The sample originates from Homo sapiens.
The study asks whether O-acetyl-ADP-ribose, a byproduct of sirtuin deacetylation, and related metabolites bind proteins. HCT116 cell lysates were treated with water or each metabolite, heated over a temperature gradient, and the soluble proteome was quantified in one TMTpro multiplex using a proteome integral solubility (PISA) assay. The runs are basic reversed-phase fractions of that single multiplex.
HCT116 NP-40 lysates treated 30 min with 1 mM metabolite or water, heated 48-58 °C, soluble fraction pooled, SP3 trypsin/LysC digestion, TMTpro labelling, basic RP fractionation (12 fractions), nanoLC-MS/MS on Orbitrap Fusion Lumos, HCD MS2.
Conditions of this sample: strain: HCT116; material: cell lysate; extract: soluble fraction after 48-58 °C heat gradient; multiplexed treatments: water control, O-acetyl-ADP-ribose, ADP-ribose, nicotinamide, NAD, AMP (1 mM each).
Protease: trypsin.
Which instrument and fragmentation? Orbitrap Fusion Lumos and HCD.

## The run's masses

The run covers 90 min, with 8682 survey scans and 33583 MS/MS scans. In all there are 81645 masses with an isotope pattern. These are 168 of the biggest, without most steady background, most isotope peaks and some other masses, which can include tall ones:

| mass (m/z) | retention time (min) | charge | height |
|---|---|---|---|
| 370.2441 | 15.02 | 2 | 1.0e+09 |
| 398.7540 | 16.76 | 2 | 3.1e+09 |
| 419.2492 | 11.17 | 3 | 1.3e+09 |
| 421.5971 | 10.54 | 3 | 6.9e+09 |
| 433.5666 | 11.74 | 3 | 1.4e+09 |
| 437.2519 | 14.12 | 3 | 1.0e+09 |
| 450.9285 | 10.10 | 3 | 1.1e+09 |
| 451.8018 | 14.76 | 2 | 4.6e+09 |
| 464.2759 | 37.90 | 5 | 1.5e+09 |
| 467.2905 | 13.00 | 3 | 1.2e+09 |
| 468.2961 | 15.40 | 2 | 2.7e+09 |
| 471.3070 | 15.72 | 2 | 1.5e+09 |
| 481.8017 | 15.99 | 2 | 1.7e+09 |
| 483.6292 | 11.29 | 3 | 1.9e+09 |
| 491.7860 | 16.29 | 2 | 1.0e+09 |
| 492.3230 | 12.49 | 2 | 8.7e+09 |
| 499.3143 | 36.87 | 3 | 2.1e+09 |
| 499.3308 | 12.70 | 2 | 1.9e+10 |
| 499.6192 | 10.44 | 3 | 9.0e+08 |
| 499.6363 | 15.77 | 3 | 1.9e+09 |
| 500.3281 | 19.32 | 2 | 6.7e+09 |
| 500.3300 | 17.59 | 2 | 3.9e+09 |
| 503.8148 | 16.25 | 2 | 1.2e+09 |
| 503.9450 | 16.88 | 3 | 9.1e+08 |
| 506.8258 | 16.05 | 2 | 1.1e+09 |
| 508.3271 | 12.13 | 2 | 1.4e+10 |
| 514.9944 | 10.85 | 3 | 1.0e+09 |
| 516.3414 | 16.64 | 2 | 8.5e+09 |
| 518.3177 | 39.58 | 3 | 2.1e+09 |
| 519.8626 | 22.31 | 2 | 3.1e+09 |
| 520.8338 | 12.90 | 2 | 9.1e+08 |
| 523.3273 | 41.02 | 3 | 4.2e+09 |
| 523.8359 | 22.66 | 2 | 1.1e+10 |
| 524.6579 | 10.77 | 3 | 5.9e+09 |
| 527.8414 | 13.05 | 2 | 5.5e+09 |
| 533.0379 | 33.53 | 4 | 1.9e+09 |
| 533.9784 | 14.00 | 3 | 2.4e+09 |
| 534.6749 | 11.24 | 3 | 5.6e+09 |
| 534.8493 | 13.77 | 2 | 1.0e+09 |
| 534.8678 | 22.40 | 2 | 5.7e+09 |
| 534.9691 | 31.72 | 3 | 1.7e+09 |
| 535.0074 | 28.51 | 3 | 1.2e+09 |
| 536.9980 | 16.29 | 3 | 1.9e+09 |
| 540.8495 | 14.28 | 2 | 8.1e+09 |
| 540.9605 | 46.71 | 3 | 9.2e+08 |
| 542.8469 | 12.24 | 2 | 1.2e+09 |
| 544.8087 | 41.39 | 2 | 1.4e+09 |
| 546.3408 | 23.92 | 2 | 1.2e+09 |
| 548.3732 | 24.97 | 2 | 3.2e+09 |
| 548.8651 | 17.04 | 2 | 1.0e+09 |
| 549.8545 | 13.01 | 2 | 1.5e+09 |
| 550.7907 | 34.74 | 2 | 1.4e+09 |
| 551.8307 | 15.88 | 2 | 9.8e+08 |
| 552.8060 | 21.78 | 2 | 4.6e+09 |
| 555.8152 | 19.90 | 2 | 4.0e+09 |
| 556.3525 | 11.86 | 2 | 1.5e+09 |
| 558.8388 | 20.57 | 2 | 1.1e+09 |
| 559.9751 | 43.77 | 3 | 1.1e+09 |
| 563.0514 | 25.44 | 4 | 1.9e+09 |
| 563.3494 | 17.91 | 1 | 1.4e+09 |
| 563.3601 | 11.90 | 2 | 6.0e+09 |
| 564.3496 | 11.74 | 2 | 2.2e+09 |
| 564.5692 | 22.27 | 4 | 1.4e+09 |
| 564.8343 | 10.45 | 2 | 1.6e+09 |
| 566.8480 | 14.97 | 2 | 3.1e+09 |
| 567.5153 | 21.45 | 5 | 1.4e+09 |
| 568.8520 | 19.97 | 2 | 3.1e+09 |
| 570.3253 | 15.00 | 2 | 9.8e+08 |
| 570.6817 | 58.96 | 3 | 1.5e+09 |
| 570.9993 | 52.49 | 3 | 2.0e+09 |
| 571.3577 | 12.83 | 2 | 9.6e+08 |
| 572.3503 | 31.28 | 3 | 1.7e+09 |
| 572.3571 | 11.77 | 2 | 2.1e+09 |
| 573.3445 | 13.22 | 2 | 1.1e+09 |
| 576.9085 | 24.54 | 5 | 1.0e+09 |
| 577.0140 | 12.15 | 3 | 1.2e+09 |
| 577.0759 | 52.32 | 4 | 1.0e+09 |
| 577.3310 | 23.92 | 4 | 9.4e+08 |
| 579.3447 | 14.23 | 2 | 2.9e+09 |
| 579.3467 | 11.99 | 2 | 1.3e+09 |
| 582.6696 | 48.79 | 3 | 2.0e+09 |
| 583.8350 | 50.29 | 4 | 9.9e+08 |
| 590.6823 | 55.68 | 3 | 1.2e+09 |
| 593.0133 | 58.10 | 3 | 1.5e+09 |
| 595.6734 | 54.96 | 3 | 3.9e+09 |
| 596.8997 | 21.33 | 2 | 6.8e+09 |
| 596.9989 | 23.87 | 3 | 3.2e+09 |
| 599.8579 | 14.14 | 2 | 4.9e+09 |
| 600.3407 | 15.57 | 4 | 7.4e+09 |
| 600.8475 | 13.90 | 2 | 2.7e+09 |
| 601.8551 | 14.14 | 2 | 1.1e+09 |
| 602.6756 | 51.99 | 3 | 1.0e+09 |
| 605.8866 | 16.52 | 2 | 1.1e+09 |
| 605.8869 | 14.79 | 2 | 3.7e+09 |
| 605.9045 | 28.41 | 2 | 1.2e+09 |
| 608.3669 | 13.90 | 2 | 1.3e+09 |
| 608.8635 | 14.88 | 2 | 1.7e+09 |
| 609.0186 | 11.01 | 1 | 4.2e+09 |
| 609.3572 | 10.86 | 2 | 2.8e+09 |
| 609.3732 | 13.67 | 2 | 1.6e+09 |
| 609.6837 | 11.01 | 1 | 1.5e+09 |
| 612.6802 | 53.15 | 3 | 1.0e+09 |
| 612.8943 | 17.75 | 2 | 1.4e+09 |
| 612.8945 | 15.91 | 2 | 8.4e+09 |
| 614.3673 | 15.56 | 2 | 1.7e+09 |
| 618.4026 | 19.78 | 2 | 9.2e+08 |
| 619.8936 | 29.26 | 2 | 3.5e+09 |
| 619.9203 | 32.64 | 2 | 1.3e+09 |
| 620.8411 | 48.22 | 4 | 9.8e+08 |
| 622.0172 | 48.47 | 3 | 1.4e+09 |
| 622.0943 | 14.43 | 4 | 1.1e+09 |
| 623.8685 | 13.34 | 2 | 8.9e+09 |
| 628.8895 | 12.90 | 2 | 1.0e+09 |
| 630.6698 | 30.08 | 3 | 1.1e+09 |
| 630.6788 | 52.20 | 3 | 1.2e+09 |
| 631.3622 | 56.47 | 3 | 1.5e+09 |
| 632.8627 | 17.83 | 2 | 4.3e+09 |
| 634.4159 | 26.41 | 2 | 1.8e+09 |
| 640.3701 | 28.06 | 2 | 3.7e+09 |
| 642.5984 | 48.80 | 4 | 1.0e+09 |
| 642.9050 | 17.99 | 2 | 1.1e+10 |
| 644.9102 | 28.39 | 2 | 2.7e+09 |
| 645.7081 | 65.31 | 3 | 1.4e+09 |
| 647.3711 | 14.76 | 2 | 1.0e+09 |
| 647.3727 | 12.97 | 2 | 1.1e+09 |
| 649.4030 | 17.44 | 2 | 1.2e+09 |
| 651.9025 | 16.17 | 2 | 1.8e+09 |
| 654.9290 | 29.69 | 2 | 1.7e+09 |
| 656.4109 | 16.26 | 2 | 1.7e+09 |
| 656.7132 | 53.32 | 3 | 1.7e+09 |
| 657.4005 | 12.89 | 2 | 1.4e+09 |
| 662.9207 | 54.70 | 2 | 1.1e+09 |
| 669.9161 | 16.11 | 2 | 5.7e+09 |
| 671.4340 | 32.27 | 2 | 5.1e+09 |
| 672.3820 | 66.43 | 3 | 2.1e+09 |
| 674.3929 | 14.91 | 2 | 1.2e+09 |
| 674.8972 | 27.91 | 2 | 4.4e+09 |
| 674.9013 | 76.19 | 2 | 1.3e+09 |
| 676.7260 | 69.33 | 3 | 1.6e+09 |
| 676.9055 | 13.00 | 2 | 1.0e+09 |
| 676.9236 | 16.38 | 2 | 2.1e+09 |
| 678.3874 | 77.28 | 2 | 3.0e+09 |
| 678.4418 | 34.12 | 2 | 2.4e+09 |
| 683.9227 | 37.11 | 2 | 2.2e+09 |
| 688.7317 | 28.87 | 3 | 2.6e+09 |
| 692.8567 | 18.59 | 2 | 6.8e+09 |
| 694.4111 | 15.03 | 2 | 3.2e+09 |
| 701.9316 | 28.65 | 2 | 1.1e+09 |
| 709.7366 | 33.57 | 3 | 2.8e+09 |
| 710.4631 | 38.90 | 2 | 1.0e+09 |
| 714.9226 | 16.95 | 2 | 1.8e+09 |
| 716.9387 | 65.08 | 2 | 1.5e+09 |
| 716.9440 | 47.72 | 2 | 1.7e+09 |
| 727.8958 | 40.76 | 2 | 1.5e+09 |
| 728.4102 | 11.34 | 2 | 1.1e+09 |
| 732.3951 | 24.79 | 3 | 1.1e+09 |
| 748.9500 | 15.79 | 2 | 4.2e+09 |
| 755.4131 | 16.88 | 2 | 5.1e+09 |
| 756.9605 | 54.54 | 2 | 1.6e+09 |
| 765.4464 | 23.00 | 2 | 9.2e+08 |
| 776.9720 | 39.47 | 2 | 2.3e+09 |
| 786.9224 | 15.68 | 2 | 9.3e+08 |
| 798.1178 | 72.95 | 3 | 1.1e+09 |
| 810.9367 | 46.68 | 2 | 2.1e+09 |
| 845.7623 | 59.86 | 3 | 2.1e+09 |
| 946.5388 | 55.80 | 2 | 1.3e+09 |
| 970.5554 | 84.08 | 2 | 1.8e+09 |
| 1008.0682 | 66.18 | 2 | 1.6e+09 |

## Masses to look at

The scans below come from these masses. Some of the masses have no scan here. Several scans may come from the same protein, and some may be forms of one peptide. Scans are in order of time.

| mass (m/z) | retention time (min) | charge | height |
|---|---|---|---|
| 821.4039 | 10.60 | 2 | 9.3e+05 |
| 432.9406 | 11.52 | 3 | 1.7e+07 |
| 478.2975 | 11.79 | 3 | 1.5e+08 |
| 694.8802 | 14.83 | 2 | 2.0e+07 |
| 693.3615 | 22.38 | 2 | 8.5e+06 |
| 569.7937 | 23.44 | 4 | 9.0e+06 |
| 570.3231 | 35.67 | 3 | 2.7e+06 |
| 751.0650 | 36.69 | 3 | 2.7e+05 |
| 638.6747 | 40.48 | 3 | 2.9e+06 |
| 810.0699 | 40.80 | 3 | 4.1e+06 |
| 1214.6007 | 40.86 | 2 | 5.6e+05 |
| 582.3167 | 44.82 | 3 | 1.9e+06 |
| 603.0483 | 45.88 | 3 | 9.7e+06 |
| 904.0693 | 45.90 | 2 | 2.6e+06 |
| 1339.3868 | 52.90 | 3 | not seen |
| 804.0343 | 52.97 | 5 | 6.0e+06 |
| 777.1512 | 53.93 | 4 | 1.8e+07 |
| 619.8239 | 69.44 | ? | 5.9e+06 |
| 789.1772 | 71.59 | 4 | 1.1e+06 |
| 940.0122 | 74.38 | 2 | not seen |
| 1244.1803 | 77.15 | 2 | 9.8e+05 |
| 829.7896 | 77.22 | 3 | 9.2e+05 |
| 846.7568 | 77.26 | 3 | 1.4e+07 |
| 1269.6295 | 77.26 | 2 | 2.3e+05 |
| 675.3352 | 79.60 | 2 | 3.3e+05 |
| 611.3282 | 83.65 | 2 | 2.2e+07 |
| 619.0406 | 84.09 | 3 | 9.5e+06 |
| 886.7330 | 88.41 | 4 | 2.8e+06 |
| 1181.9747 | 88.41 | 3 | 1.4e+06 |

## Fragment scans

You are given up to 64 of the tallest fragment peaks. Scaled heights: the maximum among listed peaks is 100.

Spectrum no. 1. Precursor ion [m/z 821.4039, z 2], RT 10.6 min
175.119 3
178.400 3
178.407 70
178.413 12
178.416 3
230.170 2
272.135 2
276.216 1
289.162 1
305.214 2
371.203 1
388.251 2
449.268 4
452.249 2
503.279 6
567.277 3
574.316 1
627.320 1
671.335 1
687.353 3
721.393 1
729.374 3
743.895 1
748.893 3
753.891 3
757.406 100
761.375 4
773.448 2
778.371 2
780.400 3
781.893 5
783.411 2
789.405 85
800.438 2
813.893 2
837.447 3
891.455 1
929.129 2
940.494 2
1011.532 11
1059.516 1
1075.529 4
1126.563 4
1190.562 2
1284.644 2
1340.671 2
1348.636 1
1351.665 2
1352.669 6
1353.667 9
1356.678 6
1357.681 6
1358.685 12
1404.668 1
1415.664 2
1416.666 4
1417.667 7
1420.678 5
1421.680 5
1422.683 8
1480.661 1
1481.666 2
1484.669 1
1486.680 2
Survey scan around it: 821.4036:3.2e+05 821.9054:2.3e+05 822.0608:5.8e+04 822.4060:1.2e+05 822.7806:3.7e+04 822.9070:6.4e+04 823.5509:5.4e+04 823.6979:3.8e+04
Best hit: [+304.2071]-M[+15.9949]DAGM[+15.9949]IGNQVNR (good)
Assigned peaks: y1 175.119; y2-NH3 272.135; y2 289.162; intact tag 305.214; y3-NH3 371.203; b1 452.249; b2-CH4SO 503.279; b2 567.277; b3-CH4SO 574.316; y6 687.353; b5-CH4SO 778.371; y7-NH3 783.411; precursor-CH4SO²⁺ 789.405; y7 800.438; b6-CH4SO 891.455; y9-CH4SO 940.494; y10-CH4SO 1011.532; y10 1075.529; y11-CH4SO 1126.563; y11 1190.562

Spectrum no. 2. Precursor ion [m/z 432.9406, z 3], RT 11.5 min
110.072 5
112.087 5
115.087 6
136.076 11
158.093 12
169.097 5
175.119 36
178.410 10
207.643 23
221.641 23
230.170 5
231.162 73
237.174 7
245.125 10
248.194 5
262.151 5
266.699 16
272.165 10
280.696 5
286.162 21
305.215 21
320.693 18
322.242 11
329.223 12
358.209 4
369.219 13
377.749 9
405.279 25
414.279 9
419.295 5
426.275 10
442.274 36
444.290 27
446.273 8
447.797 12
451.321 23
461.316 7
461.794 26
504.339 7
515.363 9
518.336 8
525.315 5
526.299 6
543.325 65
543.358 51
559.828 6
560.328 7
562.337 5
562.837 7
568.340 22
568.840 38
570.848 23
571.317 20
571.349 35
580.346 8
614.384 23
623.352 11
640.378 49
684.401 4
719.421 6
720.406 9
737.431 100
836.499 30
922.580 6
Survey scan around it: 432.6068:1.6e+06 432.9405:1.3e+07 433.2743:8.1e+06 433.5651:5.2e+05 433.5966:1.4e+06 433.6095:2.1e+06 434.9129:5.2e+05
Best hit: [+304.2071]-RVPPPALSR (firm)
Assigned peaks: immonium R-NH3 112.087; y1-NH3 158.093; int. PA 169.097; y1 175.119; b1²⁺ 231.162; y2-NH3 245.125; y2 262.151; y5²⁺ 272.165; b2²⁺ 280.696; intact tag 305.215; y6²⁺ 320.693; b3²⁺ 329.223; y3-NH3 358.209; y7²⁺ 369.219; b4²⁺ 377.749; b5²⁺ 426.275; y4 446.273; b1 461.316; b6²⁺ 461.794; b7²⁺ 518.336; y5-H2O 525.315; y5-NH3 526.299; y5 543.325; b2-NH3 543.358; y6-NH3 623.352; y6 640.378; y7-H2O 719.421; y7-NH3 720.406; y7 737.431; y8 836.499; b6 922.580

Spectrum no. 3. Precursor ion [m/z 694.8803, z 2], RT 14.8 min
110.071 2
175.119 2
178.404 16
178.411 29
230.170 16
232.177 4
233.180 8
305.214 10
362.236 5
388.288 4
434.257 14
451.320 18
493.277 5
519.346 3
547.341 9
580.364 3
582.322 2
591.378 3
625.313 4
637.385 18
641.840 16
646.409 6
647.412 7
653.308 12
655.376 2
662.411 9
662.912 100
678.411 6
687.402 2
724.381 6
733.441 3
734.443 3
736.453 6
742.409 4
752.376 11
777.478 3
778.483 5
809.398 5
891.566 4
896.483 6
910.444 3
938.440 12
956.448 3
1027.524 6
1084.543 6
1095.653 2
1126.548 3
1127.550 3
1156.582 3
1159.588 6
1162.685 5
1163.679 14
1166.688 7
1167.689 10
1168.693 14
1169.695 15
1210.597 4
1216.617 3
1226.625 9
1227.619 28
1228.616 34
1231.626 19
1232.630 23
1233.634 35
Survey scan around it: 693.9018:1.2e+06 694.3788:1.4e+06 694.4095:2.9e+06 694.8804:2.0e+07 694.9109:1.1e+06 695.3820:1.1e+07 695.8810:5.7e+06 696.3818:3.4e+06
Best hit: [+304.2071]-GMC[+57.0215]VGEK[+304.2071] (firm)
Assigned peaks: intact tag 305.214; b1 362.236; y1 451.320; b2 493.277; y2 580.364; a3 625.313; y3 637.385; b3 653.308; a4 724.381; y4 736.453; b4 752.376; b5 809.398; y5 896.483; a6 910.444; b6 938.440; y6 1027.524

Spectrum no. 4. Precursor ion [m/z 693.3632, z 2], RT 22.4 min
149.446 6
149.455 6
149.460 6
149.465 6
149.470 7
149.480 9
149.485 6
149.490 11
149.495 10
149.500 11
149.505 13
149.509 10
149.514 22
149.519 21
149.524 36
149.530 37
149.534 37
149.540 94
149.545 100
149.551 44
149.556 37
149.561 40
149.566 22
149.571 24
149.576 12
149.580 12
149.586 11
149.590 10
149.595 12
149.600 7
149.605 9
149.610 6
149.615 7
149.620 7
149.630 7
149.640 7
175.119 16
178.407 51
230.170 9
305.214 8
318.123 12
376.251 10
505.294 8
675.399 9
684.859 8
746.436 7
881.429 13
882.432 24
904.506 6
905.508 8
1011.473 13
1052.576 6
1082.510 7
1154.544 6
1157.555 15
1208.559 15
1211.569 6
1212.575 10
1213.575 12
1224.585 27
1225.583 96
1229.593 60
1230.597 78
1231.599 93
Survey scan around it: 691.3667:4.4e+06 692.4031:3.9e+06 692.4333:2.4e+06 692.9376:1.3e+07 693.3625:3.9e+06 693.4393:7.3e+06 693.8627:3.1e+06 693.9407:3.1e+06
Best hit: [+304.2071]-AEGLATGFC[+57.0215]R (good)
Assigned peaks: y1 175.119; intact tag 305.214; y2-NH3 318.123; b1 376.251; b2 505.294; b4 675.399; b5 746.436; y8 881.429; b7 904.506

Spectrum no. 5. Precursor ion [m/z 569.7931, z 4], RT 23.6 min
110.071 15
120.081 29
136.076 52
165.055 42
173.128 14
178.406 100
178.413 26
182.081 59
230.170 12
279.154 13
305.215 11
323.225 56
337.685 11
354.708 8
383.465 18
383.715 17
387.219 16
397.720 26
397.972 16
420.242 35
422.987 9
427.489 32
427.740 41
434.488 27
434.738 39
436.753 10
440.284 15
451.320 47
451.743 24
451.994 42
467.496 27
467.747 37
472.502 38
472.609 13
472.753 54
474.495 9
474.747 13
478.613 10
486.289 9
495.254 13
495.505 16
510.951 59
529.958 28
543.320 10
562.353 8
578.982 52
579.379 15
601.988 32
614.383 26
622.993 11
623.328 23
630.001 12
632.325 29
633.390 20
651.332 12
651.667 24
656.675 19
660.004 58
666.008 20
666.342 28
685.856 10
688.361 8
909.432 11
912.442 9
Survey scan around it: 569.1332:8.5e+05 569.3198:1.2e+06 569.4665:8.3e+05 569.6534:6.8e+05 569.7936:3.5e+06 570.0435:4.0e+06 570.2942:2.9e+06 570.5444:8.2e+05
Best hit: [+304.2071]-THMVVAN[+0.9840]TM[+15.9949]EDFQK[+304.2071] (speculative)
Assigned peaks: immonium H 110.071; immonium F 120.081; intact tag 305.215; b3²⁺ 337.685; b4²⁺ 387.219; b5²⁺ 436.753; y1 451.320; b2 543.320; y2-NH3 562.353; y2 579.379

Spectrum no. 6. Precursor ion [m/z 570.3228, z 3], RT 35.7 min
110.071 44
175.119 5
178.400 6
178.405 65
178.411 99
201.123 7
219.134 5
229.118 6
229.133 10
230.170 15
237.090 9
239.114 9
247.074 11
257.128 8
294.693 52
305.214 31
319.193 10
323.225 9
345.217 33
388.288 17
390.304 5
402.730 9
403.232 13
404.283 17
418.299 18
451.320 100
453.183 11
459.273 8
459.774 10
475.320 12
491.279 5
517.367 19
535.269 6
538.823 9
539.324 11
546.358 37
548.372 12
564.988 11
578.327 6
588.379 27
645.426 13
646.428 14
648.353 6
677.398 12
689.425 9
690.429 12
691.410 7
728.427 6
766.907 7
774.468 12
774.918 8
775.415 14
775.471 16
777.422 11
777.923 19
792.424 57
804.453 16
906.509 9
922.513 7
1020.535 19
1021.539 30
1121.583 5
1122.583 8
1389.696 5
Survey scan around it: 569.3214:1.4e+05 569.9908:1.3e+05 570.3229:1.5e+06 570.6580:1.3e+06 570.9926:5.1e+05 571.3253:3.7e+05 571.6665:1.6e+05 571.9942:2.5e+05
Best hit: [+304.2071]-LGAMDIDTHK[+304.2071] (firm)
Assigned peaks: immonium H 110.071; int. DI-CO 201.123; int. DI 229.118; int. TH 239.114; int. MD 247.074; y2²⁺ 294.693; intact tag 305.214; y3²⁺ 345.217; a1 390.304; y4²⁺ 402.730; b1 418.299; y1 451.320; y5²⁺ 459.273; b2 475.320; b3 546.358; y2 588.379; b4 677.398; y3 689.425; b5 792.424; y4 804.453; b7 1020.535; b8 1121.583

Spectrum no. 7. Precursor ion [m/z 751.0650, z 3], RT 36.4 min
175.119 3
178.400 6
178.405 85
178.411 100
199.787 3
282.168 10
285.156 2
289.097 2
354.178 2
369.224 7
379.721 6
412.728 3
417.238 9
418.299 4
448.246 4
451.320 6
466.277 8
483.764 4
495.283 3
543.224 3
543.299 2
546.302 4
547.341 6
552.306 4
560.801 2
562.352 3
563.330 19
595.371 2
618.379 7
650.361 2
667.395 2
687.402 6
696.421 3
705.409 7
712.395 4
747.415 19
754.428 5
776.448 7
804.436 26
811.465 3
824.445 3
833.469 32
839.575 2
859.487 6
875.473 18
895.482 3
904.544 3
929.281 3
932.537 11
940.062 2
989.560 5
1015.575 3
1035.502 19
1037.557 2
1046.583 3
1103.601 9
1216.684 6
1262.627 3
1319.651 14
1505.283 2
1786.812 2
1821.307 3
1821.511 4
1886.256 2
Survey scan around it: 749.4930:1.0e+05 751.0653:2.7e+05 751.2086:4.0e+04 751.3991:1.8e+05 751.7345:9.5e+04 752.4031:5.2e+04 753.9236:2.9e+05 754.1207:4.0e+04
Best hit: [+304.2071]-IEASAGVGGGLC[+57.0215]AGPSPPPPR (firm)
Assigned peaks: y1 175.119; y5²⁺ 282.168; int. AGVG 285.156; int. C[+57.0215]AG 289.097; y3 369.224; b1 418.299; y4 466.277; y5-NH3 546.302; b2 547.341; y5 563.330; b3 618.379; y6 650.361; b4-H2O 687.402; b4 705.409; y7 747.415; b5 776.448; y8 804.436; b6 833.469; y9 875.473; a7 904.544; b7 932.537; b8 989.560; y10 1035.502; b9 1046.583; b10 1103.601; b11 1216.684; y13 1262.627; y14 1319.651

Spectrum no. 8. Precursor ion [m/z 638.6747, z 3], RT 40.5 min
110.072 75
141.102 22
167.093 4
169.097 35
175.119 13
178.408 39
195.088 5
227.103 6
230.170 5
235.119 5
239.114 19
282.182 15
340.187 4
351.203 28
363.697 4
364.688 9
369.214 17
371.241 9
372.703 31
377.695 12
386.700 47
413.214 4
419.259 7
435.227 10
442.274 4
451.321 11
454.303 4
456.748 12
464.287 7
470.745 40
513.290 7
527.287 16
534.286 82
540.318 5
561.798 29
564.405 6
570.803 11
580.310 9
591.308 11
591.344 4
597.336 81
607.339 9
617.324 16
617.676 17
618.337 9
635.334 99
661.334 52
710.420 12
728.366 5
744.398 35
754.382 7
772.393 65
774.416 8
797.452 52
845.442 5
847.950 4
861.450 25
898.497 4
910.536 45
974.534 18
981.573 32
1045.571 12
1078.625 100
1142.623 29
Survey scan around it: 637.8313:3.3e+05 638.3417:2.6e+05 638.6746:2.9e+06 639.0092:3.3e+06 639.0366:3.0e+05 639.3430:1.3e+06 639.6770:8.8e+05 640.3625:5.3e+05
Best hit: [+304.2071]-NDTHPALSIPELM[+15.9949]R (firm)
Assigned peaks: immonium H 110.072; int. PA-CO 141.102; int. PA 169.097; y1 175.119; int. PE 227.103; int. HP 235.119; int. TH 239.114; int. PAL 282.182; int. IPE 340.187; int. PALS 369.214; y3-CH4SO 371.241; b4-H2O²⁺ 377.695; b4²⁺ 386.700; b1 419.259; b5²⁺ 435.227; b6²⁺ 470.745; b7²⁺ 527.287; b2 534.286; b8-H2O²⁺ 561.798; b8²⁺ 570.803; y5-CH4SO 597.336; a3 607.339; b3-H2O 617.324; b9-H2O²⁺ 618.337; b3 635.334; y5 661.334; y6-CH4SO 710.420; a4 744.398; b4-H2O 754.382; b4 772.393; y6 774.416; y7-CH4SO 797.452; y7 861.450; y8-CH4SO 910.536; y8 974.534; y9-CH4SO 981.573; y9 1045.571; y10-CH4SO 1078.625; y10 1142.623

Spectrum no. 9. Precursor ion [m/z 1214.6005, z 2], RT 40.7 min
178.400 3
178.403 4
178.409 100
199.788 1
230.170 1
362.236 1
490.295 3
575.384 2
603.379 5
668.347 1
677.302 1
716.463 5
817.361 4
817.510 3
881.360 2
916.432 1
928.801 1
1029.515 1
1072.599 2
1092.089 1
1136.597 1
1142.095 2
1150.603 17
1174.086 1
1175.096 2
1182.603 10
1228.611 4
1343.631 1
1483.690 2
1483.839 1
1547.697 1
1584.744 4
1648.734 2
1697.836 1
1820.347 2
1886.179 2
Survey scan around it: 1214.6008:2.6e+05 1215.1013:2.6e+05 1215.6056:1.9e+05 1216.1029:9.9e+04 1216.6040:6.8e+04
Best hit: [+304.2071]-GQLITGM[+15.9949]DQALVGM[+15.9949]C[+57.0215]VNER (good)
Assigned peaks: b1 362.236; b2 490.295; a3 575.384; b3 603.379; y5 677.302; b4 716.463; y7-CH4SO 817.361; b5 817.510; y7 881.360; y8-CH4SO 916.432; y9-CH4SO 1029.515; b8-CH4SO 1072.599; b8 1136.597; precursor-CH4SO²⁺ 1182.603; y11-CH4SO 1228.611; y12-CH4SO 1343.631; b12-CH4SO 1483.839; y14-CH4SO 1547.697; y15-CH4SO 1648.734

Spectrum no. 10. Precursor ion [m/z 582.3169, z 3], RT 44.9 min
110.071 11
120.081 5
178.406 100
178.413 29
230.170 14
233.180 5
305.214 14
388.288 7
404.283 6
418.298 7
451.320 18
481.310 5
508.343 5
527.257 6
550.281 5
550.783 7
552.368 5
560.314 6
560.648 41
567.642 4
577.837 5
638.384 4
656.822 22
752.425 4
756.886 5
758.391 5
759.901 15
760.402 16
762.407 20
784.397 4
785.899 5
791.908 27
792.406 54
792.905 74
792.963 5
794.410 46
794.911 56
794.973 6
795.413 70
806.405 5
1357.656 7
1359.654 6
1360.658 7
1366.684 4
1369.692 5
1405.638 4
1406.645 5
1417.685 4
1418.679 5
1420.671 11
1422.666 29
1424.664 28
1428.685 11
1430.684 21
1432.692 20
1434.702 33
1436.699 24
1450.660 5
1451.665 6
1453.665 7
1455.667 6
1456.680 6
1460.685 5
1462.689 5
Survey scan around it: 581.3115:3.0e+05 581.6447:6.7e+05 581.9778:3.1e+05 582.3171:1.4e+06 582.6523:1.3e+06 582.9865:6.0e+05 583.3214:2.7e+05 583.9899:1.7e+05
Best hit: unknown

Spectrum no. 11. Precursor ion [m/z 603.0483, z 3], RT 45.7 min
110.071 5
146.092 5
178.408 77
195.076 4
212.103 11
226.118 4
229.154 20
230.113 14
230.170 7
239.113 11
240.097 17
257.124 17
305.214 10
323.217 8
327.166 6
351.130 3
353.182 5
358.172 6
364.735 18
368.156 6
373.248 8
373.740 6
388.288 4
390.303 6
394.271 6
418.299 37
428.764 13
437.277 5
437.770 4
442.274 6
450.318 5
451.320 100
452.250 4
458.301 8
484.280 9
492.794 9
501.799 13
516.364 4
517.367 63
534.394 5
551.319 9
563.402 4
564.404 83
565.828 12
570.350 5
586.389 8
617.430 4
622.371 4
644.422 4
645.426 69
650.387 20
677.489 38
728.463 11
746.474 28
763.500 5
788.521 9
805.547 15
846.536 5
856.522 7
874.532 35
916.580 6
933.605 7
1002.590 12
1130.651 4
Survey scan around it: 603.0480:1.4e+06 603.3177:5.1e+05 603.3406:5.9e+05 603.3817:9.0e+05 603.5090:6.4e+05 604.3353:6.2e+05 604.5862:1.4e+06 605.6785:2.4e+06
Best hit: [+304.2071]-LVQTQQQLIK[+304.2071] (firm)
Assigned peaks: int. QT-H2O 212.103; int. QT 230.113; int. QQ 257.124; intact tag 305.214; int. QTQ 358.172; a1 390.303; b1 418.299; y1 451.320; b2 517.367; y2 564.404; a3 617.430; b3 645.426; y3 677.489; b4-H2O 728.463; b4 746.474; y4-NH3 788.521; y4 805.547; a5 846.536; b5-H2O 856.522; b5 874.532; y5-NH3 916.580; y5 933.605; b6 1002.590; b7 1130.651

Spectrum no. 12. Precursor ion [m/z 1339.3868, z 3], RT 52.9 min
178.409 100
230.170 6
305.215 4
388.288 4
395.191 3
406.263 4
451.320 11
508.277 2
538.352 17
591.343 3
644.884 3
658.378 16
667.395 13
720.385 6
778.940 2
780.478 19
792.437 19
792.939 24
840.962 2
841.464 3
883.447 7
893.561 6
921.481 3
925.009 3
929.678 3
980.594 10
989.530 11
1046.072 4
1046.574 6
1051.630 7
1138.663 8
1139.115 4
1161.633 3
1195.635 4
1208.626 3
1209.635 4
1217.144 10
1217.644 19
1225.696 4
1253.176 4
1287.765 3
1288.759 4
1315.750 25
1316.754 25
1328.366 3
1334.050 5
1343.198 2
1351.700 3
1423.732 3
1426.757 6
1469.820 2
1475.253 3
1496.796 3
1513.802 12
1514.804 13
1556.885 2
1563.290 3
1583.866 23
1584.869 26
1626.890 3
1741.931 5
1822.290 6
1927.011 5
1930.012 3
Best hit: [+304.2071]-TGQEYK[+304.2071]PGNPPAEIGQNISSNSSASILESK[+304.2071] (firm)
Assigned peaks: intact tag 305.215; int. PPAE 395.191; b1 406.263; y1 451.320; int. PPAEI 508.277; y2 538.352; b3 591.343; b6²⁺ 658.378; y3 667.395; b4 720.385; y4 780.478; b9²⁺ 792.437; b9²⁺ 13C 792.939; b10²⁺ 840.962; b10²⁺ 13C 841.464; b5 883.447; y5 893.561; b12²⁺ 925.009; y6 980.594; b13²⁺ 989.530; b14²⁺ 1046.072; b14²⁺ 13C 1046.574; y7 1051.630; y8 1138.663; b17²⁺ 1195.635; y21-NH3²⁺ 1208.626; y21²⁺ 1217.144; y21²⁺ 13C 1217.644; y9 1225.696; b6 1315.750; b6 13C 1316.754; b8 1469.820; y12 1513.802; y12 13C 1514.804; b9 1583.866; b9 13C 1584.869; y13 1626.890

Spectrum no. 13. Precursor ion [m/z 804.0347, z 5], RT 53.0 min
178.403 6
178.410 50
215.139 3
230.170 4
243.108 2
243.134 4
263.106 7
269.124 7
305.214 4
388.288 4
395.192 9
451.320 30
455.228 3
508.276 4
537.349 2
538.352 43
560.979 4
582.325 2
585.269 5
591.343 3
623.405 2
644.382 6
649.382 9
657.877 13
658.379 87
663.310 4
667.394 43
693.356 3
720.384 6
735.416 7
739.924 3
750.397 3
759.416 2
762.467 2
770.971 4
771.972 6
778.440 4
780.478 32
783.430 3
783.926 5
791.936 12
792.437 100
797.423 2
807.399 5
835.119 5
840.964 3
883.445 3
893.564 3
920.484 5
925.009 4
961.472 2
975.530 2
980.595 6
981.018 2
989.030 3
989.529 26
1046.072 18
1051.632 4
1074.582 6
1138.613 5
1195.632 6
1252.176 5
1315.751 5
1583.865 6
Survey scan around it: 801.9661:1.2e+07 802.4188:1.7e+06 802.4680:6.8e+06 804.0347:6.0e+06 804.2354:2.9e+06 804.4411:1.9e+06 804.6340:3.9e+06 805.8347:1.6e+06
The same neutral mass as scan 12, at another charge and at about the same time. The peaks in common include that scan's b17²⁺, y1, y2, y3, y4, y5, y6 and y7.
Best hit: [+304.2071]-TGQEYK[+304.2071]PGNPPAEIGQNISSNSSASILESK[+304.2071] (firm)
Assigned peaks: int. EI-CO 215.139; int. QN 243.108; int. EI 243.134; int. PGN 269.124; intact tag 305.214; int. PPAE 395.192; y1 451.320; int. PPAEI 508.276; y2 538.352; b3 591.343; y3-H2O 649.382; b6²⁺ 658.379; y3 667.394; b4 720.384; b8²⁺ 735.416; y4-H2O 762.467; y4 780.478; b9-H2O²⁺ 783.430; b9-NH3²⁺ 783.926; b9²⁺ 792.437; b10²⁺ 840.964; b5 883.445; y5 893.564; b12²⁺ 925.009; y6 980.595; b13-NH3²⁺ 981.018; b13²⁺ 989.529; b14²⁺ 1046.072; y7 1051.632; b15²⁺ 1074.582; b16²⁺ 1138.613; b17²⁺ 1195.632; b18²⁺ 1252.176; b6 1315.751; b9 1583.865

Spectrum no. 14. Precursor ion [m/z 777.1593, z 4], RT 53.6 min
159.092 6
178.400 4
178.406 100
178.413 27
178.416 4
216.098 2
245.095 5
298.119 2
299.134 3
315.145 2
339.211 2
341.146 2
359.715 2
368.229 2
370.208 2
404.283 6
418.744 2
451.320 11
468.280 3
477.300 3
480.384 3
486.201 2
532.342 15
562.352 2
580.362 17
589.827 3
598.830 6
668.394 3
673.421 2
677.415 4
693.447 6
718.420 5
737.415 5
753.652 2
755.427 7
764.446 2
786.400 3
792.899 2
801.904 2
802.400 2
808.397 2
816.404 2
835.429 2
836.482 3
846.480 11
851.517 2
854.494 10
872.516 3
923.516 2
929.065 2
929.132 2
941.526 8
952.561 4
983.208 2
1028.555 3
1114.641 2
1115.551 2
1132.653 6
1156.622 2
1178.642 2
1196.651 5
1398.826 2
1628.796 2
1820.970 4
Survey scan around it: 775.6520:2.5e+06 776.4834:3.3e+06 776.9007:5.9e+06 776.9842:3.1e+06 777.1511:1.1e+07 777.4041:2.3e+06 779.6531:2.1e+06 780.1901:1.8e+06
Best hit: [+304.2071]-YLSSVSSQETQGGPLAPM[+15.9949]TGTIEK[+304.2071] (firm)
Assigned peaks: y1 451.320; b1 468.280; y2-H2O 562.352; y2 580.362; y8-H2O²⁺ 589.827; y8²⁺ 598.830; b3 668.394; y3 693.447; b4-H2O 737.415; b4 755.427; b5-H2O 836.482; y5 851.517; b5 854.494; b6-H2O 923.516; b6 941.526; y6 952.561; b7 1028.555; y8-CH4SO 1132.653; b8 1156.622; y8-H2O 1178.642; y8 1196.651; b13 1628.796; y15 1820.970

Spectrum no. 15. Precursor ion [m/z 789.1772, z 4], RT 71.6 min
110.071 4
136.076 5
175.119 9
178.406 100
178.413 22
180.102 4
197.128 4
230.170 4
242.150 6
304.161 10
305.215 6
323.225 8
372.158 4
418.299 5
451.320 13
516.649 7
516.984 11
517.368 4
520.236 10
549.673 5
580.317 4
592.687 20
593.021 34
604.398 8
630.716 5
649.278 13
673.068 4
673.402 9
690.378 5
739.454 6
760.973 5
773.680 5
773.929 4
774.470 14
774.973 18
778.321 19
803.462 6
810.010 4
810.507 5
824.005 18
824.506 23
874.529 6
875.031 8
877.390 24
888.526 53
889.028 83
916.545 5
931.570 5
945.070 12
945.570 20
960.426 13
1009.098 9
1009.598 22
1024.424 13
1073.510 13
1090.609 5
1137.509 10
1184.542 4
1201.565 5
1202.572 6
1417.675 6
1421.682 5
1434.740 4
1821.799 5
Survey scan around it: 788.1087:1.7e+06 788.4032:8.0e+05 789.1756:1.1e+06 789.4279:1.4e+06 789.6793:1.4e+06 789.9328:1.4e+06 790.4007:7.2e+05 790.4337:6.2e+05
Best hit: [+304.2071]-LQLLNHRPVTAVEIQLM[+15.9949]VEESEER (firm)
Assigned peaks: immonium H 110.071; y1 175.119; y2 304.161; intact tag 305.215; b1 418.299; b11³⁺ 516.649; b11³⁺ 13C 516.984; y4 520.236; b12³⁺ 549.673; b13³⁺ 592.687; b13³⁺ 13C 593.021; y5 649.278; b15³⁺ 673.068; b11²⁺ 774.470; b11²⁺ 13C 774.973; y6 778.321; b12²⁺ 824.005; b12²⁺ 13C 824.506; y7 877.390; b13²⁺ 888.526; b13²⁺ 13C 889.028; b14²⁺ 945.070; b14²⁺ 13C 945.570; y8-CH4SO 960.426; b15²⁺ 1009.098; b15²⁺ 13C 1009.598; y8 1024.424; y9-CH4SO 1073.510; y9 1137.509; y10-CH4SO 1201.565; y10-CH4SO 13C 1202.572

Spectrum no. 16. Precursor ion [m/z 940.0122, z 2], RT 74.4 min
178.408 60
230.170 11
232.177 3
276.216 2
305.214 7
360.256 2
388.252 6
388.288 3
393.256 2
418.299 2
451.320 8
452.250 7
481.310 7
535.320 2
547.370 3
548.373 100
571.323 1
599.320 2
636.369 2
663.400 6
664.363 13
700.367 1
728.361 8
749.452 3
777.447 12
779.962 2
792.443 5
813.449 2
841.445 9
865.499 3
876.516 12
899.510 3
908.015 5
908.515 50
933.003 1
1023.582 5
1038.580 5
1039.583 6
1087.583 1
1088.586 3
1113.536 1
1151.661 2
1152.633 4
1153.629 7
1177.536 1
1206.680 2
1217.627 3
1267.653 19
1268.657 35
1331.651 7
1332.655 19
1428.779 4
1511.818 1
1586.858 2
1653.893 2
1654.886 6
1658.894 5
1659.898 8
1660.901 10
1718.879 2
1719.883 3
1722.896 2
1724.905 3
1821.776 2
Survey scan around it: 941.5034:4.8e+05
Best hit: [+304.2071]-M[+15.9949]FEIVFEDPK[+304.2071] (firm)
Assigned peaks: intact tag 305.214; y1 451.320; b1 452.250; b2-CH4SO 535.320; y2 548.373; a2 571.323; b2 599.320; y3 663.400; b3-CH4SO 664.363; a3 700.367; b3 728.361; b4-CH4SO 777.447; y4 792.443; a4 813.449; b4 841.445; b5-CH4SO 876.516; precursor-CH4SO²⁺ 908.015; b6-CH4SO 1023.582; y6 1038.580; y6 13C 1039.583; b6 1087.583; y7 1151.661; b7-CH4SO 1152.633; b8-CH4SO 1267.653; b8 1331.651

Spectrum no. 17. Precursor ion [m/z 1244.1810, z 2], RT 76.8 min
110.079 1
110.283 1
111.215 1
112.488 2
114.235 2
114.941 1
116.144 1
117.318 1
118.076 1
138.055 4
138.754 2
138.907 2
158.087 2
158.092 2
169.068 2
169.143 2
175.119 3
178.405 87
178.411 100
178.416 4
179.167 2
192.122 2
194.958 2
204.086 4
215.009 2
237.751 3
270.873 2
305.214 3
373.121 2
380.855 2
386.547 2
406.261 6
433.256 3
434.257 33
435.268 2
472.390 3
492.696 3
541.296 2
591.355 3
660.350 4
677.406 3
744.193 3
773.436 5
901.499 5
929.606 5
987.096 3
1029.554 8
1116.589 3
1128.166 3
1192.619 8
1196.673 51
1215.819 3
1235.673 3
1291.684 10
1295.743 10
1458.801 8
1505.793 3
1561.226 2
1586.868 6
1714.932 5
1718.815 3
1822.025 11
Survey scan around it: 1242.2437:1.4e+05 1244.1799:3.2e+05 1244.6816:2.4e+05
Best hit: [+304.2071]-EPELQQYVPQLQNNTILR (good)
Assigned peaks: y1-NH3 158.092; y1 175.119; intact tag 305.214; a1 406.261; b1 434.257; b3 660.350; b4 773.436; b5 901.499; b6 1029.554; b7 1192.619; y10 1196.673; precursor-NH3²⁺ 1235.673; b8 1291.684; y11 1295.743; y12 1458.801; y13 1586.868; y14 1714.932

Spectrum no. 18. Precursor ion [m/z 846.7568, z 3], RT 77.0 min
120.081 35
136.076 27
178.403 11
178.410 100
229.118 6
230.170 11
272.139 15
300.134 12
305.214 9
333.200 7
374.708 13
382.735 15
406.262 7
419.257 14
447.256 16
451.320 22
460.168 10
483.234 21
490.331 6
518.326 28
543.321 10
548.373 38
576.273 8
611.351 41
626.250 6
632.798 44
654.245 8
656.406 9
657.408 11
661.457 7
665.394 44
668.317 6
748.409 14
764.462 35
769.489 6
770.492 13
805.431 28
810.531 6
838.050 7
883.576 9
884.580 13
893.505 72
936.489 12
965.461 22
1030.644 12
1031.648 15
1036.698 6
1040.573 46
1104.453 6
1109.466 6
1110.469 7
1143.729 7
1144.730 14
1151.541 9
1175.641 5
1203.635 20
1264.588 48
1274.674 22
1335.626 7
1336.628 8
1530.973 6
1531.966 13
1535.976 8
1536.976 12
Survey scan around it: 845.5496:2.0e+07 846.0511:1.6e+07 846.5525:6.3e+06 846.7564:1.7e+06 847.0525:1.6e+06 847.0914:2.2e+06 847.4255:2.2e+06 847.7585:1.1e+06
Best hit: [+304.2071]-NVFVEFYAP[+15.9949]WC[+57.0215]GHC[+57.0215]K[+304.2071] (good)
Assigned peaks: immonium F 120.081; immonium Y 136.076; int. VE 229.118; int. P[+15.9949]W-CO 272.139; int. P[+15.9949]W 300.134; intact tag 305.214; y3²⁺ 374.708; b1 419.257; y1 451.320; int. P[+15.9949]WC[+57.0215] 460.168; y5²⁺ 483.234; a2 490.331; b2 518.326; y6²⁺ 576.273; y2 611.351; y7²⁺ 632.798; int. P[+15.9949]WC[+57.0215]GH 654.245; b3 665.394; y8²⁺ 668.317; y3 748.409; b4 764.462; y4 805.431; b5 893.505; y5 965.461; b6 1040.573; y6 1151.541; a7 1175.641; b7 1203.635; y7 1264.588; b8 1274.674; y8 1335.626; y8 13C 1336.628

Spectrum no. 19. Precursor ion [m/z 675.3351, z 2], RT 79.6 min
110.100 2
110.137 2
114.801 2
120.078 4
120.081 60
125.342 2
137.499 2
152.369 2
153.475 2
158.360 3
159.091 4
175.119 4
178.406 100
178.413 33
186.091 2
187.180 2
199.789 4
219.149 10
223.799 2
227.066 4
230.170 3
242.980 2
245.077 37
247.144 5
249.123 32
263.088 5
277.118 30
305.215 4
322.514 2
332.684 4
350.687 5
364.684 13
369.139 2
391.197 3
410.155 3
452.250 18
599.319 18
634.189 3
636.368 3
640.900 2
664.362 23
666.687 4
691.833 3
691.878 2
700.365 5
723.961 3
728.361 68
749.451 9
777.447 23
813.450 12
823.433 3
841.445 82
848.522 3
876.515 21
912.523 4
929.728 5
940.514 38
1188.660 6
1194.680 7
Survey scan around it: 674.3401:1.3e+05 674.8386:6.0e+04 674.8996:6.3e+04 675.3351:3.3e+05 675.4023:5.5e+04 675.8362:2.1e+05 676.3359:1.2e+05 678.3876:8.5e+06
Against scan 16, this peptide measures about 529.35 Da lighter. The peaks in common include scan 16's b1, b2, b3 and b4. Moved by the same mass: that scan's y4 to 263.088 (y2 here).
Best hit: [+304.2071]-M[+15.9949]FEIVFED (firm)
Assigned peaks: immonium F 120.081; int. VF-CO 219.149; y2-H2O 245.077; int. VF 247.144; int. FE-CO 249.123; y2 263.088; int. FE 277.118; intact tag 305.215; y3 410.155; b1 452.250; b2 599.319; b3-CH4SO 664.362; a3 700.365; b3 728.361; b4-CH4SO 777.447; a4 813.450; b4-H2O 823.433; b4 841.445; b5-CH4SO 876.515; a5 912.523; b5 940.514

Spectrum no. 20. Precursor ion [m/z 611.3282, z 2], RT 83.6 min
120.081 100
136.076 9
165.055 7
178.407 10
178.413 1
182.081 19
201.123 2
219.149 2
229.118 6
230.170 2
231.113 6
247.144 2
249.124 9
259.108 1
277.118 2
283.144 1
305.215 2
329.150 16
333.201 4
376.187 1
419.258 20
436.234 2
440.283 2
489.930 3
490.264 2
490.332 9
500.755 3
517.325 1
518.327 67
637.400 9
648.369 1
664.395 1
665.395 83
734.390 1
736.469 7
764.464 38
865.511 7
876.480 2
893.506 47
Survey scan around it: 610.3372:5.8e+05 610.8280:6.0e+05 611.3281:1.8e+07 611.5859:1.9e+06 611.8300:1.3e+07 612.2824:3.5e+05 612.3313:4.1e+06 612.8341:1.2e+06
Against scan 18, the neutral mass is about 1316.61 Da lighter. The peaks in common include that scan's b1, b2, b3, b4 and b5.
Best hit: [+304.2071]-NVFVEFY (firm)
Assigned peaks: immonium F 120.081; immonium Y 136.076; y1 182.081; int. VE-CO 201.123; int. VF-CO 219.149; int. VE 229.118; int. VF 247.144; int. EF-CO 249.124; int. EF-H2O 259.108; int. EF 277.118; intact tag 305.215; y2 329.150; int. FVE 376.187; b1 419.258; a2 490.332; b2 518.327; a3 637.400; b3-NH3 648.369; b3 665.395; a4 736.469; b4 764.464; a5 865.511; b5-NH3 876.480; b5 893.506

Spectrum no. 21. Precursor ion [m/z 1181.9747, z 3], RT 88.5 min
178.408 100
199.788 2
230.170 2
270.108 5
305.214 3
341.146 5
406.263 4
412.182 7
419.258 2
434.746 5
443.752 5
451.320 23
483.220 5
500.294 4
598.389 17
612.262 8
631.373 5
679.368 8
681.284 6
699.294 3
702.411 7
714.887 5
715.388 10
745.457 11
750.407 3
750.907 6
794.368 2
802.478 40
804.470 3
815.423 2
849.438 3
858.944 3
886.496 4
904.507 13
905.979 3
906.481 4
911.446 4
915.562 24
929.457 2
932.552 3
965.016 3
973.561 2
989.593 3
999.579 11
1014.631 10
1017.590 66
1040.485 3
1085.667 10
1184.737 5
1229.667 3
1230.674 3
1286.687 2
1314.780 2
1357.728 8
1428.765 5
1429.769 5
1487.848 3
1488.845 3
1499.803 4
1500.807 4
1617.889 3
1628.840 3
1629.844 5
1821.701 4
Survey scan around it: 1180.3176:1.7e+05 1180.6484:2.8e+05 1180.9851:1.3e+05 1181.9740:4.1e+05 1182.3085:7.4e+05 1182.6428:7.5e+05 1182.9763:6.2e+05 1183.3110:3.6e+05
Best hit: [+304.2071]-TGPAATTLPDGAAAESLVESSEVAVIGFFK[+304.2071] (firm)
Assigned peaks: int. PDG 270.108; intact tag 305.214; int. PDGA 341.146; b1 406.263; int. PDGAA 412.182; y1 451.320; int. PDGAAA 483.220; y2 598.389; b4 631.373; b5 702.411; y3 745.457; y4 802.478; b7-H2O 886.496; b7 904.507; y5 915.562; a8 989.593; b8-H2O 999.579; y6 1014.631; b8 1017.590; y7 1085.667; y8 1184.737; b10 1229.667; b10 13C 1230.674; b11 1286.687; b12 1357.728; b13 1428.765; b13 13C 1429.769; y11 1487.848; y11 13C 1488.845; b14 1499.803; b14 13C 1500.807; b15 1628.840; b15 13C 1629.844

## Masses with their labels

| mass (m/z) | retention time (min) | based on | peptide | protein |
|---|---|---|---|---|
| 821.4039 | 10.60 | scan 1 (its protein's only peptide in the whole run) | [+304.2071]-M[+15.9949]DAGM[+15.9949]IGNQVNR | NAA35 (rests on one peptide) |
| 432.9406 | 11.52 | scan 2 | [+304.2071]-RVPPPALSR | EIF3A |
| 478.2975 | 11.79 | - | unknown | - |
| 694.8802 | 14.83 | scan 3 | [+304.2071]-GMC[+57.0215]VGEK[+304.2071] | FKBP9 (or a close relative) |
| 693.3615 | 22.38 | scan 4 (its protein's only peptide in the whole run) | [+304.2071]-AEGLATGFC[+57.0215]R | ELP6 (rests on one peptide) |
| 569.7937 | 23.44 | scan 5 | [+304.2071]-THMVVAN[+0.9840]TM[+15.9949]EDFQK[+304.2071] (only a guess) | EPRS1, if the peptide is right |
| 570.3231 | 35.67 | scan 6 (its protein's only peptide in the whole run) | [+304.2071]-LGAMDIDTHK[+304.2071] | WDR43 (rests on one peptide) |
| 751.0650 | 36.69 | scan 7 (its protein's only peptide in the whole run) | [+304.2071]-IEASAGVGGGLC[+57.0215]AGPSPPPPR | FBXO31 (rests on one peptide) |
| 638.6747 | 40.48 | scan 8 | [+304.2071]-NDTHPALSIPELM[+15.9949]R | PYGB |
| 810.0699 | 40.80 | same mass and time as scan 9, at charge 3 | [+304.2071]-GQLITGM[+15.9949]DQALVGM[+15.9949]C[+57.0215]VNER | FKBP9 |
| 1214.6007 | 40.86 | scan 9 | [+304.2071]-GQLITGM[+15.9949]DQALVGM[+15.9949]C[+57.0215]VNER | FKBP9 |
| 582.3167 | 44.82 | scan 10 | unknown | - |
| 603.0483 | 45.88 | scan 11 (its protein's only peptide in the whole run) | [+304.2071]-LVQTQQQLIK[+304.2071] | SNX2 (rests on one peptide) |
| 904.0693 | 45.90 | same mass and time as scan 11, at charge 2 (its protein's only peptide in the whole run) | [+304.2071]-LVQTQQQLIK[+304.2071] | SNX2 (rests on one peptide) |
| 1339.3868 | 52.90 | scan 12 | [+304.2071]-TGQEYK[+304.2071]PGNPPAEIGQNISSNSSASILESK[+304.2071] | EPRS1 |
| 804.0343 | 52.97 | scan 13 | [+304.2071]-TGQEYK[+304.2071]PGNPPAEIGQNISSNSSASILESK[+304.2071] | EPRS1 |
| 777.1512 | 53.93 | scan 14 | [+304.2071]-YLSSVSSQETQGGPLAPM[+15.9949]TGTIEK[+304.2071] | MCCC1 |
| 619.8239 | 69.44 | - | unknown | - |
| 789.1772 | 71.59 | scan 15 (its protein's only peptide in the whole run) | [+304.2071]-LQLLNHRPVTAVEIQLM[+15.9949]VEESEER | CRCP (rests on one peptide) |
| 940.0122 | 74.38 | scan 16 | [+304.2071]-M[+15.9949]FEIVFEDPK[+304.2071] | EPRS1 |
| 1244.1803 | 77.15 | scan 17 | [+304.2071]-EPELQQYVPQLQNNTILR | EIF3A |
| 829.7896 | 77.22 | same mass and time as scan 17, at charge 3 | [+304.2071]-EPELQQYVPQLQNNTILR | EIF3A |
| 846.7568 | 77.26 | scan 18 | [+304.2071]-NVFVEFYAP[+15.9949]WC[+57.0215]GHC[+57.0215]K[+304.2071] | P4HB |
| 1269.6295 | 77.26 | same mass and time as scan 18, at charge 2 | [+304.2071]-NVFVEFYAP[+15.9949]WC[+57.0215]GHC[+57.0215]K[+304.2071] | P4HB |
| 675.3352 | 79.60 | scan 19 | [+304.2071]-M[+15.9949]FEIVFED | EPRS1 |
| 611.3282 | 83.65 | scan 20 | [+304.2071]-NVFVEFY | P4HB |
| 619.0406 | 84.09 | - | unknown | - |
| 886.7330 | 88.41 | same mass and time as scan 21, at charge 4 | [+304.2071]-TGPAATTLPDGAAAESLVESSEVAVIGFFK[+304.2071] | P4HB |
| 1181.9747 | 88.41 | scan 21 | [+304.2071]-TGPAATTLPDGAAAESLVESSEVAVIGFFK[+304.2071] | P4HB |

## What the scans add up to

- Scans 2 and 17: 2 peptides of Eukaryotic translation initiation factor 3 subunit A (EIF3A, Q14152). These scans cover residues 421-438 and 1329-1337 of its 1382 residues.
- Scans 3 and 9: 2 peptides of Peptidyl-prolyl cis-trans isomerase FKBP9 (FKBP9, O95302). These scans cover residues 88-106 and 212-218 of its 570 residues. 1 of the peptides could also come from a close relative.
- Scans 12, 13, 16 and 19: 3 peptides of Bifunctional glutamate/proline--tRNA ligase (EPRS1, P07814). These scans cover residues 795-824 and 1251-1260 of its 1512 residues. Scan 5 may belong here too.
- Scans 18, 20 and 21: 3 peptides of Protein disulfide-isomerase (P4HB, P07237). These scans cover residues 133-162 and 387-401 of its 508 residues.